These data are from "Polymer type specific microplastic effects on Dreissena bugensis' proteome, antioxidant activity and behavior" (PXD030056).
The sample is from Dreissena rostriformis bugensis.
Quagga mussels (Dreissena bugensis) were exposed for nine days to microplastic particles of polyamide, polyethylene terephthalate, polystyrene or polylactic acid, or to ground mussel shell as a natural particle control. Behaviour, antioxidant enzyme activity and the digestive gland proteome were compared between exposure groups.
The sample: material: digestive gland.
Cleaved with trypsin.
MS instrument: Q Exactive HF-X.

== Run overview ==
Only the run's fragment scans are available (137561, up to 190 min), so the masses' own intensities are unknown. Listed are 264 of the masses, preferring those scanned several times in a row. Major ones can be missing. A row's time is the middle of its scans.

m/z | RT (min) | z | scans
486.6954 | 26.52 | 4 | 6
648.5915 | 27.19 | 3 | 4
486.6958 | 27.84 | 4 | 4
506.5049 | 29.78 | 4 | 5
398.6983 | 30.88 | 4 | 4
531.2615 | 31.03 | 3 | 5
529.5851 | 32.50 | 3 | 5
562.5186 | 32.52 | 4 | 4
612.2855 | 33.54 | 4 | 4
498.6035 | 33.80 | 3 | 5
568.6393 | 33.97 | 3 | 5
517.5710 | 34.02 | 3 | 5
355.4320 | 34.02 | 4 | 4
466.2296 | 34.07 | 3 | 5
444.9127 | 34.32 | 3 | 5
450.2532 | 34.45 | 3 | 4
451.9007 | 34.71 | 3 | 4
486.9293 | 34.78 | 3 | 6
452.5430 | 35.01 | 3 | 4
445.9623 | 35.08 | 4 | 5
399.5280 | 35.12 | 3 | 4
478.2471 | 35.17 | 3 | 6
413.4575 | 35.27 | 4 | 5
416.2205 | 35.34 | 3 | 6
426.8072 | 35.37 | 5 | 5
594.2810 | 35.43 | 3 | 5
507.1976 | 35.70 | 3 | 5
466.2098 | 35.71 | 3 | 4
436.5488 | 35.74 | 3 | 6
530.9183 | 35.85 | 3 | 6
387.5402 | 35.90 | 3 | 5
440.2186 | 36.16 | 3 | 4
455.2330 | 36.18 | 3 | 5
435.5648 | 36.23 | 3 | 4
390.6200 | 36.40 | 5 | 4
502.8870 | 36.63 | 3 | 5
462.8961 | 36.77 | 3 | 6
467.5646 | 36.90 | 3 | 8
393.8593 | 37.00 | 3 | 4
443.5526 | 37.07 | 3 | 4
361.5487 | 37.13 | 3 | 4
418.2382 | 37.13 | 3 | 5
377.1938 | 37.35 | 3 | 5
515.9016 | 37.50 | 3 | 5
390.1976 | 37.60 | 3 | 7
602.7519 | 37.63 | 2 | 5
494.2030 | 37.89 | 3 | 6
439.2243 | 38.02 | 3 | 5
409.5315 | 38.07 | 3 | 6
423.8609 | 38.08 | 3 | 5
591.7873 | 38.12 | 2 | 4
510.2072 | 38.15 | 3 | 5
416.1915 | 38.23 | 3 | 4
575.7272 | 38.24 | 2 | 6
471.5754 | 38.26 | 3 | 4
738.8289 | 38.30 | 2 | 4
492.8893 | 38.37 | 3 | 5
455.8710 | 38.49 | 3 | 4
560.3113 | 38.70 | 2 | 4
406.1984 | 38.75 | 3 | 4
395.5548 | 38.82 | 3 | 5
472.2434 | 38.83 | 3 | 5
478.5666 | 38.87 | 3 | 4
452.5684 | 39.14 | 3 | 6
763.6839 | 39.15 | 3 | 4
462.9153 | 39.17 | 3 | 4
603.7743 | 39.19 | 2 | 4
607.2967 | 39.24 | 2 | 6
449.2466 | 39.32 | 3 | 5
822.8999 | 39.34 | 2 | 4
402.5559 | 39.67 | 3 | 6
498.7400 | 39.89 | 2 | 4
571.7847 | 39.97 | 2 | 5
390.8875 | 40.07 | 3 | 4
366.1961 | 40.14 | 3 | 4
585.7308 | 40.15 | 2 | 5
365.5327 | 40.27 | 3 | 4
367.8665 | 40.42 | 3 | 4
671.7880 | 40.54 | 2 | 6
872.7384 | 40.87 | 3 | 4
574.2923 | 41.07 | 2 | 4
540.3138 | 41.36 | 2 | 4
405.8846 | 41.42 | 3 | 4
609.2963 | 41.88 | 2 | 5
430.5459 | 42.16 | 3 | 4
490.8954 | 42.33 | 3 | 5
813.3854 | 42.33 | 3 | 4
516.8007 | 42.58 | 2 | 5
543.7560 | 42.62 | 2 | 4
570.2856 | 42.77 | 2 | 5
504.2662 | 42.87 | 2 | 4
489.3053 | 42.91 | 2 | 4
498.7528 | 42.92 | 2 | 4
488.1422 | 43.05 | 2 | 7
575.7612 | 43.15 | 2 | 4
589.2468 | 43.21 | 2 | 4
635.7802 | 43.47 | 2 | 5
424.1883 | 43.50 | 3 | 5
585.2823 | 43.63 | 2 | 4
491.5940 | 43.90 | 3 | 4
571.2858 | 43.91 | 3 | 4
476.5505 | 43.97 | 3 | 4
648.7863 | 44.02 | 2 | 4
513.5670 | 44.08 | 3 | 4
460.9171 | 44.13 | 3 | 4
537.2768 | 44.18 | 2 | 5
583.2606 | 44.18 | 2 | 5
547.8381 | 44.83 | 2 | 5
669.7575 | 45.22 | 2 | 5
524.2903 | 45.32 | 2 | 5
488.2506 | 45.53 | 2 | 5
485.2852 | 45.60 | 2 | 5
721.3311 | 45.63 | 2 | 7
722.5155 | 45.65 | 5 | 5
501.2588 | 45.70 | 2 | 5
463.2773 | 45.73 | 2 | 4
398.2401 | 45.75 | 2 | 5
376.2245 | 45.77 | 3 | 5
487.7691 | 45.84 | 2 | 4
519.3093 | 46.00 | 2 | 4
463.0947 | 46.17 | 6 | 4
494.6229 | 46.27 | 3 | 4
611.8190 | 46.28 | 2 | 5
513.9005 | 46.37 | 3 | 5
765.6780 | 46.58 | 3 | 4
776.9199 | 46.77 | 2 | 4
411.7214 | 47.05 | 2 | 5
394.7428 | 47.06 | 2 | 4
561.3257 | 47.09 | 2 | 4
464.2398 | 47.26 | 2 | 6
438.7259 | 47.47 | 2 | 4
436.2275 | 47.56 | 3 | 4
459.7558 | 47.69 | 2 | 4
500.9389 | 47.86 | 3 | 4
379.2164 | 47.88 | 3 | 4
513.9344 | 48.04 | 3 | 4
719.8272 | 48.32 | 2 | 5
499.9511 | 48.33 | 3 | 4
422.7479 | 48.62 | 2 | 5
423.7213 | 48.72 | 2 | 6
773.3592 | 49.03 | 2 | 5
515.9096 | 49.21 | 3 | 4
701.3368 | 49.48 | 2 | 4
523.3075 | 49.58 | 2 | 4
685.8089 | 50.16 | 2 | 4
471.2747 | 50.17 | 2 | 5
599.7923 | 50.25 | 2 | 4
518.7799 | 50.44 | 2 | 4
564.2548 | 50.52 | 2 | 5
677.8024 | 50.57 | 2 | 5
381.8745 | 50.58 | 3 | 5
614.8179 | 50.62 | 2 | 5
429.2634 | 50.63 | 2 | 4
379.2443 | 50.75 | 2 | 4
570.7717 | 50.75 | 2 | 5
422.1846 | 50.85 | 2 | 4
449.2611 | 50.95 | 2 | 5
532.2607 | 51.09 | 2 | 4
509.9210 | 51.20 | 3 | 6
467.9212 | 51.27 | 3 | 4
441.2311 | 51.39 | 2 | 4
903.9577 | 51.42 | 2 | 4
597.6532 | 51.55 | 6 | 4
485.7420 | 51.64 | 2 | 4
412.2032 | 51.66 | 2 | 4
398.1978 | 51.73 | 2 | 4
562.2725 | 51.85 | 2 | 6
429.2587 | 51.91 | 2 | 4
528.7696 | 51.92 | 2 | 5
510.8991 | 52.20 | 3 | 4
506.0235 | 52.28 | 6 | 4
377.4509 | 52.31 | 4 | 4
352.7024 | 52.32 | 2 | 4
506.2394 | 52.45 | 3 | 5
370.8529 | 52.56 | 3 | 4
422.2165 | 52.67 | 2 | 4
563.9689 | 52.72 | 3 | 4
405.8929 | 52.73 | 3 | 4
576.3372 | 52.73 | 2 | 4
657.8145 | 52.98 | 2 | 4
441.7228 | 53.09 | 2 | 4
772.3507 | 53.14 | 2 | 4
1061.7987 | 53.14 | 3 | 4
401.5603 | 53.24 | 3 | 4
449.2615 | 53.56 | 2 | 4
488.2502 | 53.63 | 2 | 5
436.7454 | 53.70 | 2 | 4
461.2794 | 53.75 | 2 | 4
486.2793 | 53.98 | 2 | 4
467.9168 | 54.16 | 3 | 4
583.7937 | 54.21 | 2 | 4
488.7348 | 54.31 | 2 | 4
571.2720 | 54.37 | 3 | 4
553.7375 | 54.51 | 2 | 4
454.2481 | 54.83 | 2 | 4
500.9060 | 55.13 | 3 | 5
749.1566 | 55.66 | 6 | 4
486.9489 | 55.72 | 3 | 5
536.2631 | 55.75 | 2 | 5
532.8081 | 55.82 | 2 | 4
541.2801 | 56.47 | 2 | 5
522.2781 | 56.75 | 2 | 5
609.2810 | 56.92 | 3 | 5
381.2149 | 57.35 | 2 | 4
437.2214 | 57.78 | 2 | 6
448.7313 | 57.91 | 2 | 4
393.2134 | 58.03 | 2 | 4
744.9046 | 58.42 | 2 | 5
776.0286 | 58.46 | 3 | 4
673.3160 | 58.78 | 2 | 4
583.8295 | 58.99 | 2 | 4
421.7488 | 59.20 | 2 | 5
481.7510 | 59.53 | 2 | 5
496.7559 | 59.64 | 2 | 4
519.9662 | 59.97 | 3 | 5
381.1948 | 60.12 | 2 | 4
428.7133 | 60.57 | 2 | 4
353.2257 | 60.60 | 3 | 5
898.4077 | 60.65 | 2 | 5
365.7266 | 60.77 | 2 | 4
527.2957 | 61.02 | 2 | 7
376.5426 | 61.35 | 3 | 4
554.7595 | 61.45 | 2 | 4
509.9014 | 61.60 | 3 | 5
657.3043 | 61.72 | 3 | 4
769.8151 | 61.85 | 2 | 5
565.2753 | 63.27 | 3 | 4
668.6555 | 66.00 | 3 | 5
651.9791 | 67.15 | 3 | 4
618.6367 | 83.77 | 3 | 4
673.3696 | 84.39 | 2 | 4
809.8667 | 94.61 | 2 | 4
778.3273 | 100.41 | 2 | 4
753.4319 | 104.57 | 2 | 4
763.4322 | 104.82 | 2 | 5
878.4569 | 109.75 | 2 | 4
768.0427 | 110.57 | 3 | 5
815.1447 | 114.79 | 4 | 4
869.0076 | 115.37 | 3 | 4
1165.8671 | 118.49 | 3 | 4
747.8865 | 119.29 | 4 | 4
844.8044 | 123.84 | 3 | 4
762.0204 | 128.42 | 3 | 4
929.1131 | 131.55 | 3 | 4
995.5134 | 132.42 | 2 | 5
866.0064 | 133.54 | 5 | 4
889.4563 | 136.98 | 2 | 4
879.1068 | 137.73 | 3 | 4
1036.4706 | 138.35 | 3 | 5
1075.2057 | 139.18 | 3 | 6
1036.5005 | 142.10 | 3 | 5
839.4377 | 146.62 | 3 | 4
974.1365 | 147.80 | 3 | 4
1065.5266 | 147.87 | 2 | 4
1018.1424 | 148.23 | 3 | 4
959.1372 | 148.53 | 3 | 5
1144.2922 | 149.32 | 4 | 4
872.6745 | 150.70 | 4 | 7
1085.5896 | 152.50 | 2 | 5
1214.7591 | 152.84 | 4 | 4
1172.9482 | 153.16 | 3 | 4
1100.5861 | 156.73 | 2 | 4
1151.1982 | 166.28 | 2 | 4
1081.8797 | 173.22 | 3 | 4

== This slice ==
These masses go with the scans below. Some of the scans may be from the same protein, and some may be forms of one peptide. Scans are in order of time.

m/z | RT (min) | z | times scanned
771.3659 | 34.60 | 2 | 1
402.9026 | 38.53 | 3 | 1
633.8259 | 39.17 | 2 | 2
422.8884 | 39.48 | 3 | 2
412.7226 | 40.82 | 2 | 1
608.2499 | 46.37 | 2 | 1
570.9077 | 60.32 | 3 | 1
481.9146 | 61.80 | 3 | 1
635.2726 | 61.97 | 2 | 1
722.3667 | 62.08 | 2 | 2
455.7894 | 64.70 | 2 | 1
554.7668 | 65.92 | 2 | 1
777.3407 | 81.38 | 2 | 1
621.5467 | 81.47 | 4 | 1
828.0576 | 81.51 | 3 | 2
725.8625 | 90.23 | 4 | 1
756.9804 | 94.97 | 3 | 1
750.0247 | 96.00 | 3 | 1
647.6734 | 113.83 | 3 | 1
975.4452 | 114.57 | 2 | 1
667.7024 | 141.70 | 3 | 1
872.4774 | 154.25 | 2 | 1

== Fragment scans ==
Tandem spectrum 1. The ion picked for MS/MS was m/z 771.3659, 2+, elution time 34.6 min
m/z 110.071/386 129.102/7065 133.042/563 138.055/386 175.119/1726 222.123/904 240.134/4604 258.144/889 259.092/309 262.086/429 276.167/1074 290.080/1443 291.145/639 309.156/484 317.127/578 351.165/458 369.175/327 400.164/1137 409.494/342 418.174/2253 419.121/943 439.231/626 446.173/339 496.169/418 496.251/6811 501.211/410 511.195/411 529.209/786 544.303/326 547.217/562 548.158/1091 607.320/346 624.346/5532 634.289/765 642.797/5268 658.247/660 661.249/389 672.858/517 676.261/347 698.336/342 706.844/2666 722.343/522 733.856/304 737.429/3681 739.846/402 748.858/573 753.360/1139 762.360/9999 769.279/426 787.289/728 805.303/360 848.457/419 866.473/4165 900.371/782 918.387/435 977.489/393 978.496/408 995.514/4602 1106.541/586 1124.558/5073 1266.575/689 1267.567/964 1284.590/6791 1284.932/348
Marked peaks: -
Peptide: no confident match

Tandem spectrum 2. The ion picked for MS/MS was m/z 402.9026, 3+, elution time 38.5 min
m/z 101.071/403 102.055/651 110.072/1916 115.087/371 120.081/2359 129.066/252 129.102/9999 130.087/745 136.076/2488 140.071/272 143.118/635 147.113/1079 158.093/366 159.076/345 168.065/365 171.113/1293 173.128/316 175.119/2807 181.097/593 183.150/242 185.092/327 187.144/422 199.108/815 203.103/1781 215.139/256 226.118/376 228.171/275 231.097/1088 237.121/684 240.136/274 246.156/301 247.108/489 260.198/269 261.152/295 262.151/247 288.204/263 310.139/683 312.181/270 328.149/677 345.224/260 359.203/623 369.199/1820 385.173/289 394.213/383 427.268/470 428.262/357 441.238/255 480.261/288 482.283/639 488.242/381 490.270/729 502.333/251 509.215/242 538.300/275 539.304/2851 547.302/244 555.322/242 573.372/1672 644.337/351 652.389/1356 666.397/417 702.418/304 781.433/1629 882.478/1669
Marked peaks: y1 = 175.119; y2 = 312.181; y3 = 369.199; y4 = 482.283; y5 = 539.304; y6 = 652.389; y7 = 781.433; y8 = 882.478; y9^2 = 490.270; b2 = 228.171; y1-NH3 = 158.093; internal PTE-H2O = 310.139; internal PTE = 328.149; internal PTEL = 441.238; immonium E = 102.055; immonium H = 110.072
Peptide: VKPTELGLGHR, probability 99%
Protein: Protein FAM166B (DPMN_068201, A0A9D3YYR2, Dreissena polymorpha)

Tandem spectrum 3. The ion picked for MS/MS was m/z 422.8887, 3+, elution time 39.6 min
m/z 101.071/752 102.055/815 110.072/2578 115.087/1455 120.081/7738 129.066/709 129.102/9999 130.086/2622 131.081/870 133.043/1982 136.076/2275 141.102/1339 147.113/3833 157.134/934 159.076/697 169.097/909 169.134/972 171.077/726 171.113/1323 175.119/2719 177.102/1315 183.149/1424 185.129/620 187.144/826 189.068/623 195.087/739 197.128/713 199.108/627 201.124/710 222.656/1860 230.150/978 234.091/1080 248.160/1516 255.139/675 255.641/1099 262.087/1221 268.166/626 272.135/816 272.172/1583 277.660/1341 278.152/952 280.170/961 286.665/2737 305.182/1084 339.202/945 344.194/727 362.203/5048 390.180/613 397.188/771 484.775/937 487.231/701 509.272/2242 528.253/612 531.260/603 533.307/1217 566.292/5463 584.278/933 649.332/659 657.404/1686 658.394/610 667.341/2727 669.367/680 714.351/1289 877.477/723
Marked peaks: y1 = 147.113; y2 = 248.160; y3 = 305.182; y4 = 362.203; y5 = 509.272; y5^2 = 255.139; y6 = 566.292; y7 = 667.341; y9 = 877.477; b2 = 262.087; b3 = 390.180; b4 = 487.231; y1-H2O = 129.102; y1-NH3 = 130.086; y2-H2O = 230.150; y4-H2O = 344.194; y7-H2O = 649.332; a1 = 133.043; a2 = 234.091; internal TG-CO = 131.081; internal TG = 159.076; immonium F = 120.081
Peptide: C(cam)TKPITGFGGTK, probability 99%
Protein: Uncharacterized protein (DPMN_053199, A0A9D4HQ08, Dreissena polymorpha)

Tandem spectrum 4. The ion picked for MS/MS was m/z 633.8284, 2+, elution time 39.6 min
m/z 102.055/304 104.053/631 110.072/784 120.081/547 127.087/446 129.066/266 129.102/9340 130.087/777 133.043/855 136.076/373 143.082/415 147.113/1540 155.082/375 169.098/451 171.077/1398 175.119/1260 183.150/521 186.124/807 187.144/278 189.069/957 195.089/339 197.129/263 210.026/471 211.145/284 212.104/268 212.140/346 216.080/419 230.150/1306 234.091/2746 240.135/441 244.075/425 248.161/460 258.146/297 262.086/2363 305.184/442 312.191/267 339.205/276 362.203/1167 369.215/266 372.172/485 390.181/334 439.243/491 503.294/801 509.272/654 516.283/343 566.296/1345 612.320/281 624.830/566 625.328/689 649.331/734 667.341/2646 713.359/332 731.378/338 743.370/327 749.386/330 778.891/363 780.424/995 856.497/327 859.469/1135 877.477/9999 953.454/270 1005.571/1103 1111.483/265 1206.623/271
Same neutral mass as scan 3, at another charge and at about the same time. Recurring here: scan 3's y1, y2, y3, y4, y5, y6, y7 and y9.
Marked peaks: y1 = 147.113; y2 = 248.161; y3 = 305.184; y4 = 362.203; y5 = 509.272; y6 = 566.296; y7 = 667.341; y8 = 780.424; y9 = 877.477; y9^2 = 439.243; y10 = 1005.571; y10^2 = 503.294; b2 = 262.086; b3 = 390.181; y1-H2O = 129.102; y1-NH3 = 130.087; y2-H2O = 230.150; y7-H2O = 649.331; y9-H2O = 859.469; b2-H2O = 244.075; b3-H2O = 372.172; a1 = 133.043; a2 = 234.091; p-H2O^2 = 624.830; internal PI-CO = 183.150; internal PI = 211.145; internal PIT = 312.191; internal PITG = 369.215; internal PITGF = 516.283; immonium F = 120.081; p-H2O^2 13C = 625.328
Peptide: C(cam)TKPITGFGGTK, probability 99%
Protein: Uncharacterized protein (DPMN_053199, A0A9D4HQ08, Dreissena polymorpha)

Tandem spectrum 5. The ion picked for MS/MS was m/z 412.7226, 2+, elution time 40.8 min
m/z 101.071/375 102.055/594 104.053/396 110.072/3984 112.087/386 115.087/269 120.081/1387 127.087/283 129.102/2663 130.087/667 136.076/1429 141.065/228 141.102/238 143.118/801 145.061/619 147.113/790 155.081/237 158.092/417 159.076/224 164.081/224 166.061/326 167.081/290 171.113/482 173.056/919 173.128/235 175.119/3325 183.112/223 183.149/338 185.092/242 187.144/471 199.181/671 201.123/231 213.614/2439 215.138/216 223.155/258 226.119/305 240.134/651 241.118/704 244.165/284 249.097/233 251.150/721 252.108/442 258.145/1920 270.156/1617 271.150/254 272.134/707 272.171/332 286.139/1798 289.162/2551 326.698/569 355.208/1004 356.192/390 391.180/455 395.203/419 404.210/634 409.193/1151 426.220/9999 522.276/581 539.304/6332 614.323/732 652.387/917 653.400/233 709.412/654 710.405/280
Marked peaks: y1 = 175.119; y2 = 289.162; y3 = 426.220; y4 = 539.304; y4^2 = 270.156; y5 = 652.387; y5^2 = 326.698; y6 = 709.412; y6^2 = 355.208; b2 = 173.056; b3 = 286.139; y1-NH3 = 158.092; y2-H2O = 271.150; y2-NH3 = 272.134; y3-NH3 = 409.193; y4-NH3 = 522.276; a2 = 145.061; a3 = 258.145; p-NH3^2 = 404.210; internal GI-CO = 143.118; internal GI = 171.113; internal LH-CO = 223.155; internal LH = 251.150; internal HN = 252.108; immonium H = 110.072; immonium R-NH3 = 112.087
Peptide: DGILHNR, probability 55% or DGIHLNR, probability 10% or other, probability 35%
Two adjacent residues could be the other way round.

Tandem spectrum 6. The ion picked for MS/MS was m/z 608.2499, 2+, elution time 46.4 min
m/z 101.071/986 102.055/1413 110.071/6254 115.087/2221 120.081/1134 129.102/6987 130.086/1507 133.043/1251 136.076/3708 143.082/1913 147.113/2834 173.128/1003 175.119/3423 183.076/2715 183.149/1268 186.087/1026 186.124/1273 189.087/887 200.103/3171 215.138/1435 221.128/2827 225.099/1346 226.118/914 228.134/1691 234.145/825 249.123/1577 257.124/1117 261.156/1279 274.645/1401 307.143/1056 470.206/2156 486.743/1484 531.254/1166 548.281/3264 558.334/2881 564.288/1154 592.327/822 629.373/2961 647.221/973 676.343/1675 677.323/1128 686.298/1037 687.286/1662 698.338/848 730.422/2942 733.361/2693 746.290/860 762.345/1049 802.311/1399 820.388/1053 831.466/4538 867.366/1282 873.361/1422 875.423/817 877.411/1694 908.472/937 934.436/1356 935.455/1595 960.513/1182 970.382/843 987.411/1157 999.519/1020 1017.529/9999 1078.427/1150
Marked peaks: y1 = 147.113; y3 = 470.206; y8 = 1078.427; b2 = 225.099; b5 = 647.221; b6 = 746.290; y1-H2O = 129.102; y1-NH3 = 130.086; immonium H = 110.071; immonium F = 120.081; immonium C(cam) = 133.043; immonium Y = 136.076
Peptide: HSDC(cam)FVC(cam)YK, probability 70% or other, probability 30%
Protein: Uncharacterized protein (DPMN_053199, A0A9D4HQ08, Dreissena polymorpha), if the peptide is right

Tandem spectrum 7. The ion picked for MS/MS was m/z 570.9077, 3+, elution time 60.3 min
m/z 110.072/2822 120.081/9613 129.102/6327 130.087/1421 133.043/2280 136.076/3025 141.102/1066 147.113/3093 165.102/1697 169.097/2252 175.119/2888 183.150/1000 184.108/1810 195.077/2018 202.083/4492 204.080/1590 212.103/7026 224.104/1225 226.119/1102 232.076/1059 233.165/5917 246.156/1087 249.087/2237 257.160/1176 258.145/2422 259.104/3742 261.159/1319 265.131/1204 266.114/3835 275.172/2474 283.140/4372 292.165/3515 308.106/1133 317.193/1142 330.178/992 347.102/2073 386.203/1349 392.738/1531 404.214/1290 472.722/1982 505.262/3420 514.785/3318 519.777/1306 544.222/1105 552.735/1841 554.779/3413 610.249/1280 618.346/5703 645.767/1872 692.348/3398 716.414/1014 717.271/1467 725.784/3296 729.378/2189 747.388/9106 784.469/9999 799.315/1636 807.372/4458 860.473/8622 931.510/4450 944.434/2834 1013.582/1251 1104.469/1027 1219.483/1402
Marked peaks: y1 = 175.119; y2 = 246.156; y3 = 317.193; y6 = 692.348; y7 = 807.372; y8 = 944.434; y8^2 = 472.722; y9 = 1104.469; y9^2 = 552.735; y10 = 1219.483; y10^2 = 610.249; y11^2 = 645.767; y12^2 = 725.784; y13^2 = 799.315; b2 = 261.159; y9-NH3^2 = 544.222; y12-NH3^2 = 717.271; a2 = 233.165; internal C(cam)AD = 347.102; immonium H = 110.072; immonium F = 120.081; immonium C(cam) = 133.043
Peptide: IFC(cam)ADC(cam)HDNNFAAR, probability 99%
Protein: Uncharacterized protein (DPMN_053199, A0A9D4HQ08, Dreissena polymorpha)
Further peaks fit a co-eluting peptide: NPAIELTEQK/2 at m/z 571.81, with y1 = 147.113; b2 = 212.103; y2 = 275.172; b3 = 283.140; y3 = 404.214; y4 = 505.262; y5 = 618.346; y6 = 747.388; y7 = 860.473; y8 = 931.510

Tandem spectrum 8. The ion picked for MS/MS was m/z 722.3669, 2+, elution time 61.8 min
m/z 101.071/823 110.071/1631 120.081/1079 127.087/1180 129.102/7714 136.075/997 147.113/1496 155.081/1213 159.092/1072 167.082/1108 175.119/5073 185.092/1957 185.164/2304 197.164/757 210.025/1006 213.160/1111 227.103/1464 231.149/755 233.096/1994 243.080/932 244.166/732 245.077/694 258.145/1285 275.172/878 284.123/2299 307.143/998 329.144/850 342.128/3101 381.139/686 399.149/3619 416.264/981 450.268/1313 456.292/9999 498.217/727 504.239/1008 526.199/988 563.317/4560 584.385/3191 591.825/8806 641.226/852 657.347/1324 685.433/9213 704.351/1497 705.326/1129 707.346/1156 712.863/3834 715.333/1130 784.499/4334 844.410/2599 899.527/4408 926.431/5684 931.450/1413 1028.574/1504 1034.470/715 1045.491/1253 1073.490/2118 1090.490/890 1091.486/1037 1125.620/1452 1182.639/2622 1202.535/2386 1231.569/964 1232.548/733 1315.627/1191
Marked peaks: y1 = 175.119; y4 = 504.239; y6 = 715.333; y8 = 926.431; y9 = 1073.490; y10 = 1202.535; y11 = 1315.627; immonium F = 120.081
Peptide: KIEFPNPNEEAR, probability 90%
Protein: AAA+ ATPase domain-containing protein (DPMN_110236, A0A9D4KC81, Dreissena polymorpha)

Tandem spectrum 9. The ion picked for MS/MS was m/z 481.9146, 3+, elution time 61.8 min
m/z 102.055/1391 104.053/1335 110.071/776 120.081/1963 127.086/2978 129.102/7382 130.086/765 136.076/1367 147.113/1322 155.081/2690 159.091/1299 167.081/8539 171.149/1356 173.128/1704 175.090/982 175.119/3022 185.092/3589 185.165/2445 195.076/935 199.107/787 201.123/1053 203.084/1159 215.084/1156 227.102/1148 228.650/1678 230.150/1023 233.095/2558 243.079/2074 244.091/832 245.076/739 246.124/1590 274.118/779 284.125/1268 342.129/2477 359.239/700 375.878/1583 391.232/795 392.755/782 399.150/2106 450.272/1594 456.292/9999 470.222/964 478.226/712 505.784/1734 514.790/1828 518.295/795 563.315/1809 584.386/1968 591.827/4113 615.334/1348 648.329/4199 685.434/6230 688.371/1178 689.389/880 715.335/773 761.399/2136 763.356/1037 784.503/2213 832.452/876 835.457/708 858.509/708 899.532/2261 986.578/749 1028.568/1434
Marked peaks: y1 = 175.119; y6 = 715.335; b4 = 518.295; immonium E = 102.055; immonium F = 120.081
Peptide: KIEFPNPNEEAR, probability 90%
Protein: AAA+ ATPase domain-containing protein (DPMN_110236, A0A9D4KC81, Dreissena polymorpha)

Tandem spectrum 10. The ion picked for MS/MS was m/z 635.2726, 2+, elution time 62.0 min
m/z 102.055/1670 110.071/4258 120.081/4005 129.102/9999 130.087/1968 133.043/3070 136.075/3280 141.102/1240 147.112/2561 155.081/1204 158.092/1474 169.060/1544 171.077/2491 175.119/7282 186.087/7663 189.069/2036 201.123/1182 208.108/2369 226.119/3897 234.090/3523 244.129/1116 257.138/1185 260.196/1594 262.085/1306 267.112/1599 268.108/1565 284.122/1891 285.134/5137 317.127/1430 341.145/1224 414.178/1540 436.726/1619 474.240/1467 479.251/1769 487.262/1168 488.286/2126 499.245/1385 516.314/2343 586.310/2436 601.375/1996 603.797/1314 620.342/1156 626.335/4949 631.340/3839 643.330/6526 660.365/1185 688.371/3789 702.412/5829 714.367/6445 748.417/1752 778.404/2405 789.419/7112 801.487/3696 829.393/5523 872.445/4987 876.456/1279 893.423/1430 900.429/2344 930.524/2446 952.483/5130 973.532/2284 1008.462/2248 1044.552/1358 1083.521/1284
Marked peaks: y1 = 147.112; y2 = 260.196; y5 = 516.314; y6 = 631.340; y7 = 778.404; y9 = 1008.462; b2 = 262.085; y1-H2O = 129.102; y1-NH3 = 130.087; a1 = 133.043; a2 = 234.090; immonium F = 120.081
Peptide: C(cam)TDDFN(deam)GAQLK, probability 95%
Protein: AAA+ ATPase domain-containing protein (DPMN_110236, A0A9D4KC81, Dreissena polymorpha)

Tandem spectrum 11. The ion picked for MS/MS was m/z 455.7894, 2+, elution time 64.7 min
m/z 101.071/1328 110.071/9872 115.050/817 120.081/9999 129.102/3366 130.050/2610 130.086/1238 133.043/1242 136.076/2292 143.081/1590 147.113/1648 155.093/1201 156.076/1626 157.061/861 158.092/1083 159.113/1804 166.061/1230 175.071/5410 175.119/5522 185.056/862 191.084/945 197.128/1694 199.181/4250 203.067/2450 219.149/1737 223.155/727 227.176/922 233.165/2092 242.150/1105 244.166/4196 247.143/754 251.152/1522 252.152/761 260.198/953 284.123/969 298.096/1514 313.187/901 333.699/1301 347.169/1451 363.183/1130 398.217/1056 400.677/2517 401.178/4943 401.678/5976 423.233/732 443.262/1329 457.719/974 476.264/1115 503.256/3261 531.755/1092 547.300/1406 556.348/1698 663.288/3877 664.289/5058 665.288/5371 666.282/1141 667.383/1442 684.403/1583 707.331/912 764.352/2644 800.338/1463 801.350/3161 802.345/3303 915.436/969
Marked peaks: y1 = 147.113; y2 = 244.166; y4 = 443.262; y5 = 556.348; y6 = 684.403; b2 = 227.176; y1-H2O = 129.102; y1-NH3 = 130.086; y6-NH3 = 667.383; a2 = 199.181; immonium Q = 101.071
Peptide: LLQLAQPK, probability 90%
Protein: Testicular haploid expressed protein (DPMN_066100, A0A9D4BSN3, Dreissena polymorpha)

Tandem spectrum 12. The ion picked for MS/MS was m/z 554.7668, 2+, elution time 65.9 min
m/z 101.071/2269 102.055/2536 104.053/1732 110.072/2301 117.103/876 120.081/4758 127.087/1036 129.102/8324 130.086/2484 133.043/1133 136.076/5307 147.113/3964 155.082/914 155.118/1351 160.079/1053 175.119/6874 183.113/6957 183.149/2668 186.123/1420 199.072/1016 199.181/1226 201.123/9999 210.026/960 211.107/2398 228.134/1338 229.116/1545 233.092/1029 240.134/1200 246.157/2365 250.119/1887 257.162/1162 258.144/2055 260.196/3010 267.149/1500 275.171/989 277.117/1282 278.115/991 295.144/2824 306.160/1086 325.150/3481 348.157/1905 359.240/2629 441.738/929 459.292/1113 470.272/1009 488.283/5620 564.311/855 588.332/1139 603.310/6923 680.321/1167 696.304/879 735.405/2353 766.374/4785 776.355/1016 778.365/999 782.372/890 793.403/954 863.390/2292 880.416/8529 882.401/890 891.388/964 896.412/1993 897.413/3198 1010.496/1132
Marked peaks: y1 = 175.119; y2 = 246.157; y3 = 359.240; y4 = 488.283; y5 = 603.310; y6 = 766.374; y7 = 880.416; b2 = 229.116; y4-H2O = 470.272; b2-H2O = 211.107; b3-H2O = 325.150; a1 = 102.055; a2 = 201.123; internal NY-CO = 250.119; internal NY = 278.115; immonium Y = 136.076
Peptide: EVNYDELAR, probability 99%
Protein: AAA+ ATPase domain-containing protein (DPMN_110236, A0A9D4KC81, Dreissena polymorpha)

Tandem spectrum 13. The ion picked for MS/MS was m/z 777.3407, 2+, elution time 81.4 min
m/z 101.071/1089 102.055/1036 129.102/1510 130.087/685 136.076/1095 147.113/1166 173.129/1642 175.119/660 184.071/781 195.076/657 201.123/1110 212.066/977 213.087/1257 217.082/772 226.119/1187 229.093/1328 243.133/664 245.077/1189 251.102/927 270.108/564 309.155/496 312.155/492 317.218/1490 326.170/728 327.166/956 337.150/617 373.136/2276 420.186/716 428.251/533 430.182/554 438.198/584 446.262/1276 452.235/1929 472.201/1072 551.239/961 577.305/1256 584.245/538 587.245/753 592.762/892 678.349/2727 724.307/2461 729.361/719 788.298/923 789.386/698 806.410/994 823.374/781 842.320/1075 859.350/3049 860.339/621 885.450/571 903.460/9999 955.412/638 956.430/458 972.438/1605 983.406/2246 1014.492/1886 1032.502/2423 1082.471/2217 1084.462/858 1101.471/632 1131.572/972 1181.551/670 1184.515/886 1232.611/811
Marked peaks: y1 = 175.119; y5 = 724.307; y6 = 823.374; y7 = 983.406; y8 = 1082.471; y9 = 1181.551; b2 = 245.077; b3 = 373.136; b4 = 472.201; a2 = 217.082; immonium Q = 101.071; immonium E = 102.055; immonium Y = 136.076
Peptide: DEQVVC(cam)VPC(cam)YER, probability 99%
Protein: Uncharacterized protein (DPMN_053199, A0A9D4HQ08, Dreissena polymorpha)

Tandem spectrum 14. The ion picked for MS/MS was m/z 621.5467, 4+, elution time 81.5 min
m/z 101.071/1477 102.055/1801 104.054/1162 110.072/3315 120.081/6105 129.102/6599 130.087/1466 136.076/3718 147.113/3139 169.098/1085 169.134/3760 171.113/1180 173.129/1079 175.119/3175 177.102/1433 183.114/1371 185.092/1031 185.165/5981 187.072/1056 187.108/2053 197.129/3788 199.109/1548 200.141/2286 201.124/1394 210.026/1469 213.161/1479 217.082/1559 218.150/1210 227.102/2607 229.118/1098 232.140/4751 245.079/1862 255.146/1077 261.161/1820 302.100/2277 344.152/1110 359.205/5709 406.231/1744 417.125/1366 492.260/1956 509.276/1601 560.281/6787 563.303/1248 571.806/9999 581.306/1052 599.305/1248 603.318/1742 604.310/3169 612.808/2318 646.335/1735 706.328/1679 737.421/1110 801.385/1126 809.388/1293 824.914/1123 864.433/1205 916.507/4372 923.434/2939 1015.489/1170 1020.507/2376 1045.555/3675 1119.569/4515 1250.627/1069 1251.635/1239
Marked peaks: y1 = 147.113; y4 = 509.276; y5 = 646.335; y6 = 809.388; y7 = 923.434; y9 = 1119.569; y9^2 = 560.281; b5 = 492.260; y1-H2O = 129.102; y1-NH3 = 130.087; internal DGE = 302.100; internal DDGE = 417.125; immonium Q = 101.071; immonium E = 102.055; immonium H = 110.072; immonium F = 120.081; immonium Y = 136.076
Peptide: GPSHIQLDDGEDVPVNYHFNTK via the M+1 peak, probability 90%
Protein: Uncharacterized protein (DPMN_021205, A0A9D4NLN2, Dreissena polymorpha)

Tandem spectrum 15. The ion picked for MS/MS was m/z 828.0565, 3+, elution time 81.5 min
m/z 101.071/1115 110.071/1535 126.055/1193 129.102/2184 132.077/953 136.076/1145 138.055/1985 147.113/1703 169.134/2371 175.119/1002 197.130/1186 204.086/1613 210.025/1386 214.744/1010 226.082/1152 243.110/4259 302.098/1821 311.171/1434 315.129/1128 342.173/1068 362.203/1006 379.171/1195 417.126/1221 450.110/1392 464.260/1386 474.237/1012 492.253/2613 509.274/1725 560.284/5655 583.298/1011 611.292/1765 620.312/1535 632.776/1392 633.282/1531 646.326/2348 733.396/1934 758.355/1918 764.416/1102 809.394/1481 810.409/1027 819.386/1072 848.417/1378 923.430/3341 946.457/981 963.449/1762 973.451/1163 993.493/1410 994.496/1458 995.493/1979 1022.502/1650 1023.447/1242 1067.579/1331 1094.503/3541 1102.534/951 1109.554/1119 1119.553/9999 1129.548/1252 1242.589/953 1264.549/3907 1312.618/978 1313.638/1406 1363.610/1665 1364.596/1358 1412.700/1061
Marked peaks: y1 = 147.113; y3 = 362.203; y4 = 509.274; y5 = 646.326; y6 = 809.394; y7 = 923.430; y8 = 1022.502; y9 = 1119.553; y9^2 = 560.284; b4 = 379.171; b5 = 492.253; b6 = 620.312; b7 = 733.396; b8 = 848.417; b9 = 963.449; b12 = 1264.549; b12^2 = 632.776; b13 = 1363.610; y1-H2O = 129.102; y9-NH3 = 1102.534; b5-H2O = 474.237; a5 = 464.260; internal VP-CO = 169.134; internal VP = 197.130; internal DGE = 302.098; internal PVN = 311.171; internal DDGE = 417.126; internal PVNYH = 611.292; internal PVNYHF = 758.355; immonium Q = 101.071; immonium H = 110.071; immonium Y = 136.076; b12^2 13C = 633.282
Peptide: GPSHIQLDDGEDVPVNYHFNTK, probability 99%
Protein: Uncharacterized protein (DPMN_021205, A0A9D4NLN2, Dreissena polymorpha)

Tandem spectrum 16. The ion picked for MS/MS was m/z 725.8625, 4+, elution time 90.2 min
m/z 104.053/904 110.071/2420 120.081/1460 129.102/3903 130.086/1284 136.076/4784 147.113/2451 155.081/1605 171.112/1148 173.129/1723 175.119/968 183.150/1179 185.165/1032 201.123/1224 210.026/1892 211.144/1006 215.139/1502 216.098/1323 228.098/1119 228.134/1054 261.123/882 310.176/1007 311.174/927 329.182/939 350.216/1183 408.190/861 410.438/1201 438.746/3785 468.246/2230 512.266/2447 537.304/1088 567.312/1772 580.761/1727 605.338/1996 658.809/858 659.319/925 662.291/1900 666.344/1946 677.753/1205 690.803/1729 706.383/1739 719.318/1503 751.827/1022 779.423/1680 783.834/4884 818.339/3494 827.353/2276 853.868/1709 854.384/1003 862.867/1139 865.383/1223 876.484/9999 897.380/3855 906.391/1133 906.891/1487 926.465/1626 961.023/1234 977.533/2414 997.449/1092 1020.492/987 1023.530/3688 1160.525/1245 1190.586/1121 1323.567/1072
Marked peaks: y1 = 175.119; y5 = 605.338; y6 = 706.383; y8 = 926.465; y9 = 1023.530; y9^2 = 512.266; y17^3 = 659.319; b2 = 216.098; b3 = 329.182; b3-H2O = 311.174; b5-NH3 = 537.304; b10-H2O = 1020.492; immonium M = 104.053; immonium Y = 136.076
Peptide: NTLPKPTGDNKYTESMVPGYTGYIPR via the M+1 peak, probability 85% or other, probability 15%
Protein: Protein FAM166B (DPMN_068201, A0A9D3YYR2, Dreissena polymorpha)

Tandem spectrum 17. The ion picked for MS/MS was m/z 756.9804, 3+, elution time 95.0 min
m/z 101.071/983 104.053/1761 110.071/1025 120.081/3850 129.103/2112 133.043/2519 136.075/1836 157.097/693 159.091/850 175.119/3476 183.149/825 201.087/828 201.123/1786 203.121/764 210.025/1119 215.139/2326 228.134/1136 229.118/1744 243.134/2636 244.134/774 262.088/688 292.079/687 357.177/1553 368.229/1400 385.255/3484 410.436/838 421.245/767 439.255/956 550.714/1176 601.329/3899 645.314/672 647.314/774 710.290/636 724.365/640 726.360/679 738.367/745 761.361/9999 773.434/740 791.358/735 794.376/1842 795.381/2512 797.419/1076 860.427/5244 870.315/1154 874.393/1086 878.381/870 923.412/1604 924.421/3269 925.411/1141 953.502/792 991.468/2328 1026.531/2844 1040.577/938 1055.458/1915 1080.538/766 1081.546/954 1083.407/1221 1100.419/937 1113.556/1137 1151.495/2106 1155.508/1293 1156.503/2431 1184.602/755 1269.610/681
Marked peaks: y1 = 175.119; y3 = 385.255; y5 = 601.329; y6 = 761.361; y7 = 860.427; y8 = 991.468; y9 = 1151.495; b5 = 710.290; b6 = 870.315; y3-NH3 = 368.229; b8-H2O = 1100.419; b8-H2O^2 = 550.714; a1 = 101.071; internal TC(cam) = 262.088; internal C(cam)M = 292.079; immonium M = 104.053; immonium H = 110.071; immonium F = 120.081; immonium C(cam) = 133.043; immonium W = 159.091
Peptide: QWHEEC(cam)FTC(cam)MVC(cam)SEPIR, probability 99%
Protein: Uncharacterized protein (DPMN_053199, A0A9D4HQ08, Dreissena polymorpha)

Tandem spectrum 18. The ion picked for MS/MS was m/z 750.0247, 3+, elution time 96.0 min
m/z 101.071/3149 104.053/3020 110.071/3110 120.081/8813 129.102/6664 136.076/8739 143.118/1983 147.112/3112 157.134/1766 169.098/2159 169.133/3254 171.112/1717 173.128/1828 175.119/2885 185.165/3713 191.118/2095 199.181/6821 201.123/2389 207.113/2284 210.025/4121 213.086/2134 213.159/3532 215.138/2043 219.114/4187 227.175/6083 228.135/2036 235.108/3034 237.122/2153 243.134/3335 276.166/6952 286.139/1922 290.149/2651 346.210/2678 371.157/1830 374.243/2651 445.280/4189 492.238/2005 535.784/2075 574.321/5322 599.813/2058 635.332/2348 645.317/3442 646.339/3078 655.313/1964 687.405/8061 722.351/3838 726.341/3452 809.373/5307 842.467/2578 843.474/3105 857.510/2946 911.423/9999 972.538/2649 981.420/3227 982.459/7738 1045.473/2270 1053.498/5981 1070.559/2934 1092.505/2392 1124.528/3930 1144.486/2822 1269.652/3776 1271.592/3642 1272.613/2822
Marked peaks: y1 = 147.112; y3 = 346.210; y4 = 445.280; y5 = 574.321; y6 = 687.405; y8 = 857.510; y9 = 972.538; b9 = 981.420; b10 = 1144.486; y1-H2O = 129.102; y2-NH3 = 201.123; a2 = 101.071; internal DGI = 286.139; immonium M = 104.053; immonium H = 110.071; immonium Y = 136.076
Peptide: GATELQHEDYMDGIIEVQAK via the M+1 peak, probability 90%
Protein: AAA+ ATPase domain-containing protein (DPMN_110236, A0A9D4KC81, Dreissena polymorpha)

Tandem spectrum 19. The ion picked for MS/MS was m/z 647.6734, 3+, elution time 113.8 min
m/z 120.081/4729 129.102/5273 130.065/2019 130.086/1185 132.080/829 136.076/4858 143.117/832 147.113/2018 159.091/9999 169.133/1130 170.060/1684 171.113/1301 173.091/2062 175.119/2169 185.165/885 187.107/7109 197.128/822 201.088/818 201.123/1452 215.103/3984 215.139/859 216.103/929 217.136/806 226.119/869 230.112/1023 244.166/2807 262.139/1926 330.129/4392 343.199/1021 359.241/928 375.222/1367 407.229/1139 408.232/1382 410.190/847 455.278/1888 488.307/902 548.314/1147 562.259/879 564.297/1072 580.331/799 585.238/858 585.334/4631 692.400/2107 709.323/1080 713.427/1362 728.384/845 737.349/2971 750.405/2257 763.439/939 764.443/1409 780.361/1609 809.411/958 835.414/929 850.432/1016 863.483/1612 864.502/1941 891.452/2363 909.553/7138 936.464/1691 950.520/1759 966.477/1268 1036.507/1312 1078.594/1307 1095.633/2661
Marked peaks: y1 = 175.119; y3 = 359.241; y5 = 585.334; y6 = 713.427; y8 = 909.553; y8^2 = 455.278; y9 = 1095.633; y9^2 = 548.314; y9-NH3 = 1078.594; b5-NH3 = 585.238; immonium W = 159.091
Peptide: WGTQEMIWPVKPEALR, probability 90%
Protein: Testicular haploid expressed protein (DPMN_066100, A0A9D4BSN3, Dreissena polymorpha)

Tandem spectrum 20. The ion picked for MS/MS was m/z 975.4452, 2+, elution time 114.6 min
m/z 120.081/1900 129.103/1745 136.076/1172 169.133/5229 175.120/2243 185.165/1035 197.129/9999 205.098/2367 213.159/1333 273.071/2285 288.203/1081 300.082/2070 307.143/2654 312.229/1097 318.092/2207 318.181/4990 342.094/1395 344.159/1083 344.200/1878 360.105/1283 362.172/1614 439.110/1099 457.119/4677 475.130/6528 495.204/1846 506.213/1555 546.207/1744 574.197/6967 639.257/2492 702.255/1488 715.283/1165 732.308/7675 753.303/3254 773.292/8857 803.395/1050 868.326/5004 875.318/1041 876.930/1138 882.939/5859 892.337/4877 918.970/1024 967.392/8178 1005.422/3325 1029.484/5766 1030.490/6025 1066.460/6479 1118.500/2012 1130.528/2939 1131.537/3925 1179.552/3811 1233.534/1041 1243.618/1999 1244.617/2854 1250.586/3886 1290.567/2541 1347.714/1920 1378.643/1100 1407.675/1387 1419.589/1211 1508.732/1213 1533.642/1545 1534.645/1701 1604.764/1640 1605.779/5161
Marked peaks: y4 = 506.213; y6 = 732.308; y7 = 892.337; y8 = 1005.422; y9 = 1118.500; y10 = 1233.534; y11 = 1290.567; y12 = 1419.589; y13 = 1533.642; b2 = 205.098; b3 = 318.181; y6-NH3 = 715.283; y7-NH3 = 875.318; immonium F = 120.081; y13 13C = 1534.645
Peptide: GFLVNEGDILC(cam)PEC(cam)GRN, probability 99%
Protein: Uncharacterized protein (DPMN_053199, A0A9D4HQ08, Dreissena polymorpha)

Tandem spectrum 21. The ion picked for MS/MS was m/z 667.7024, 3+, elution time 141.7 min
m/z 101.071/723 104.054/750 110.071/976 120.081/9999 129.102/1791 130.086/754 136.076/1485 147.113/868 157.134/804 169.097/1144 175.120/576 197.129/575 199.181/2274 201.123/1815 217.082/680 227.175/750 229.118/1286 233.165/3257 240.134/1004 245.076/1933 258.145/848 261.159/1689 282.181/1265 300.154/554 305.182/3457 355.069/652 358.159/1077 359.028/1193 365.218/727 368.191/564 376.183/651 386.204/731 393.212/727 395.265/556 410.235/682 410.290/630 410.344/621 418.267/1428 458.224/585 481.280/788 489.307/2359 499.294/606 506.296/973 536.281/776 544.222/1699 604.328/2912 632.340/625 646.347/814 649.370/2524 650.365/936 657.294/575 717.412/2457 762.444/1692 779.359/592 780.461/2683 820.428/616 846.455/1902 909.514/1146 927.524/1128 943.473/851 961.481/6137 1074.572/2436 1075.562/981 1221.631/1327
Marked peaks: y1 = 147.113; y3 = 305.182; y4 = 418.267; y5 = 489.307; y6 = 604.328; y7 = 717.412; y8 = 846.455; y9 = 961.481; y10 = 1074.572; y11 = 1221.631; b2 = 258.145; b3 = 386.204; b7 = 780.461; b8 = 927.524; y1-H2O = 129.102; y1-NH3 = 130.086; y4-NH3^2 = 201.123; y9-H2O = 943.473; b2-H2O = 240.134; b3-H2O = 368.191; b5-H2O = 536.281; b6-H2O = 649.370; b7-H2O = 762.444; b8-H2O = 909.514; internal PA = 169.097; internal II-CO = 199.181; internal DE-CO = 217.082; internal II = 227.175; internal ID = 229.118; internal IF-CO = 233.165; internal DE = 245.076; internal IF = 261.159; internal PAI = 282.181; internal LDA = 300.154; internal IDE = 358.159; internal PAII = 395.265; immonium Q = 101.071; immonium F = 120.081
Peptide: EKQPAIIFIDELDAIGTK, probability 99%
Protein: AAA+ ATPase domain-containing protein (DPMN_110236, A0A9D4KC81, Dreissena polymorpha)

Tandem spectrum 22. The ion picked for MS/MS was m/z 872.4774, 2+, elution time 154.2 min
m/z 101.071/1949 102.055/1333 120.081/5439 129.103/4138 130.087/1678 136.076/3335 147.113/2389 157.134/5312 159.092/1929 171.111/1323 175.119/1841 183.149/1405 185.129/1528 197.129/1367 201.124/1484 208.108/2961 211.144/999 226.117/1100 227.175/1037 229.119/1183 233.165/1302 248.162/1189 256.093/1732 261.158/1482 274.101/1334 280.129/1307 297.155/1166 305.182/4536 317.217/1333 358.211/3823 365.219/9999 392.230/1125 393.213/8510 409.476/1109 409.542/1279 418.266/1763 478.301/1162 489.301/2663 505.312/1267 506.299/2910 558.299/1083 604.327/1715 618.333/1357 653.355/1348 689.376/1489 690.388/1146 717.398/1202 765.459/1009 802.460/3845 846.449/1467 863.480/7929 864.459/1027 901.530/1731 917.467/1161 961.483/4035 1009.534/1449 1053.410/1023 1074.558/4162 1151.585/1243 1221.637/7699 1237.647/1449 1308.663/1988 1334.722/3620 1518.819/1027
Compared with scan 21, this peptide measures about 257.15 Da lighter. The peaks in common include scan 21's y3, y4, y5, y6, y8, y9, y10 and y11.
Marked peaks: y1 = 147.113; y2 = 248.162; y3 = 305.182; y4 = 418.266; y5 = 489.301; y6 = 604.327; y8 = 846.449; y9 = 961.483; y10 = 1074.558; y11 = 1221.637; y12 = 1334.722; y14 = 1518.819; b2 = 226.117; b3 = 297.155; y1-H2O = 129.103; y1-NH3 = 130.087; b2-H2O = 208.108; b3-NH3 = 280.129; b4-H2O = 392.230; b4-NH3 = 393.213; b5-H2O = 505.312; b5-NH3 = 506.299; b6-NH3 = 653.355; b7-H2O = 765.459; b9-H2O = 1009.534; b11-H2O = 1237.647; b12-H2O = 1308.663; a1 = 101.071; p-H2O^2 = 863.480; internal AI-CO = 157.134; internal IG = 171.111; internal AI = 185.129; internal ID-CO = 201.124; internal II = 227.175; internal ID = 229.119; internal IF-CO = 233.165; internal IF = 261.158; immonium E = 102.055; immonium F = 120.081
Peptide: QPAIIFIDELDAIGTK, probability 99%
Protein: AAA+ ATPase domain-containing protein (DPMN_110236, A0A9D4KC81, Dreissena polymorpha)

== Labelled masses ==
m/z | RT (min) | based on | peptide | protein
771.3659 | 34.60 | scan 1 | not assigned | -
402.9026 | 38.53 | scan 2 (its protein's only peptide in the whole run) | VKPTELGLGHR | Protein FAM166B (A0A9D3YYR2) (rests on one peptide)
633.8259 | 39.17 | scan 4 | C(cam)TKPITGFGGTK | Uncharacterized protein (A0A9D4HQ08)
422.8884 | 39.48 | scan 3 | C(cam)TKPITGFGGTK | Uncharacterized protein (A0A9D4HQ08)
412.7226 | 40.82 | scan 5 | DGILHNR (uncertain) | -
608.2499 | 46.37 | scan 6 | HSDC(cam)FVC(cam)YK (uncertain) | Uncharacterized protein (A0A9D4HQ08), if the peptide is right
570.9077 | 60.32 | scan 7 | IFC(cam)ADC(cam)HDNNFAAR | Uncharacterized protein (A0A9D4HQ08)
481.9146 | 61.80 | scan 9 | KIEFPNPNEEAR | AAA+ ATPase domain-containing protein (A0A9D4KC81)
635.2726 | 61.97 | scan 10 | C(cam)TDDFN(deam)GAQLK | AAA+ ATPase domain-containing protein (A0A9D4KC81)
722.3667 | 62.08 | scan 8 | KIEFPNPNEEAR | AAA+ ATPase domain-containing protein (A0A9D4KC81)
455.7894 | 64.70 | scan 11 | LLQLAQPK | Testicular haploid expressed protein (A0A9D4BSN3)
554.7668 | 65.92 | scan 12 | EVNYDELAR | AAA+ ATPase domain-containing protein (A0A9D4KC81)
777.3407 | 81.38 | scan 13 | DEQVVC(cam)VPC(cam)YER | Uncharacterized protein (A0A9D4HQ08)
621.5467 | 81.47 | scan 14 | GPSHIQLDDGEDVPVNYHFNTK via the M+1 peak | Uncharacterized protein (A0A9D4NLN2)
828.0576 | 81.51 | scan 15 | GPSHIQLDDGEDVPVNYHFNTK | Uncharacterized protein (A0A9D4NLN2)
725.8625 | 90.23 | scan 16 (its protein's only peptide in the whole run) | NTLPKPTGDNKYTESMVPGYTGYIPR via the M+1 peak | Protein FAM166B (A0A9D3YYR2) (rests on one peptide)
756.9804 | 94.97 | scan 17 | QWHEEC(cam)FTC(cam)MVC(cam)SEPIR | Uncharacterized protein (A0A9D4HQ08)
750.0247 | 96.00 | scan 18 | GATELQHEDYMDGIIEVQAK via the M+1 peak | AAA+ ATPase domain-containing protein (A0A9D4KC81)
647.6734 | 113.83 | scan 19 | WGTQEMIWPVKPEALR | Testicular haploid expressed protein (A0A9D4BSN3)
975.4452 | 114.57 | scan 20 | GFLVNEGDILC(cam)PEC(cam)GRN | Uncharacterized protein (A0A9D4HQ08)
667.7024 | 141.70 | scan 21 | EKQPAIIFIDELDAIGTK | AAA+ ATPase domain-containing protein (A0A9D4KC81)
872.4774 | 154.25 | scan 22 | QPAIIFIDELDAIGTK | AAA+ ATPase domain-containing protein (A0A9D4KC81)

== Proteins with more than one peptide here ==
- Scans 2 and 16: 2 peptides of Protein FAM166B (DPMN_068201, A0A9D3YYR2, Dreissena polymorpha). These scans cover residues 69-94 and 186-196 of its 299 residues.
- Scans 3, 4, 7, 13, 17 and 20: 5 peptides of Uncharacterized protein (DPMN_053199, A0A9D4HQ08, Dreissena polymorpha). These scans cover residues 341-354, 375-391, 399-410, 478-489 and 516-532 of its 532 residues. Scan 6 may belong here too.
- Scans 8, 9, 10, 12, 18, 21 and 22: 6 peptides of AAA+ ATPase domain-containing protein (DPMN_110236, A0A9D4KC81, Dreissena polymorpha). These scans cover residues 72-89, 146-157, 173-192 and 206-225 of its 234 residues.
- Scans 11 and 19: 2 peptides of Testicular haploid expressed protein (DPMN_066100, A0A9D4BSN3, Dreissena polymorpha). These scans cover residues 11-18 and 34-49 of its 315 residues.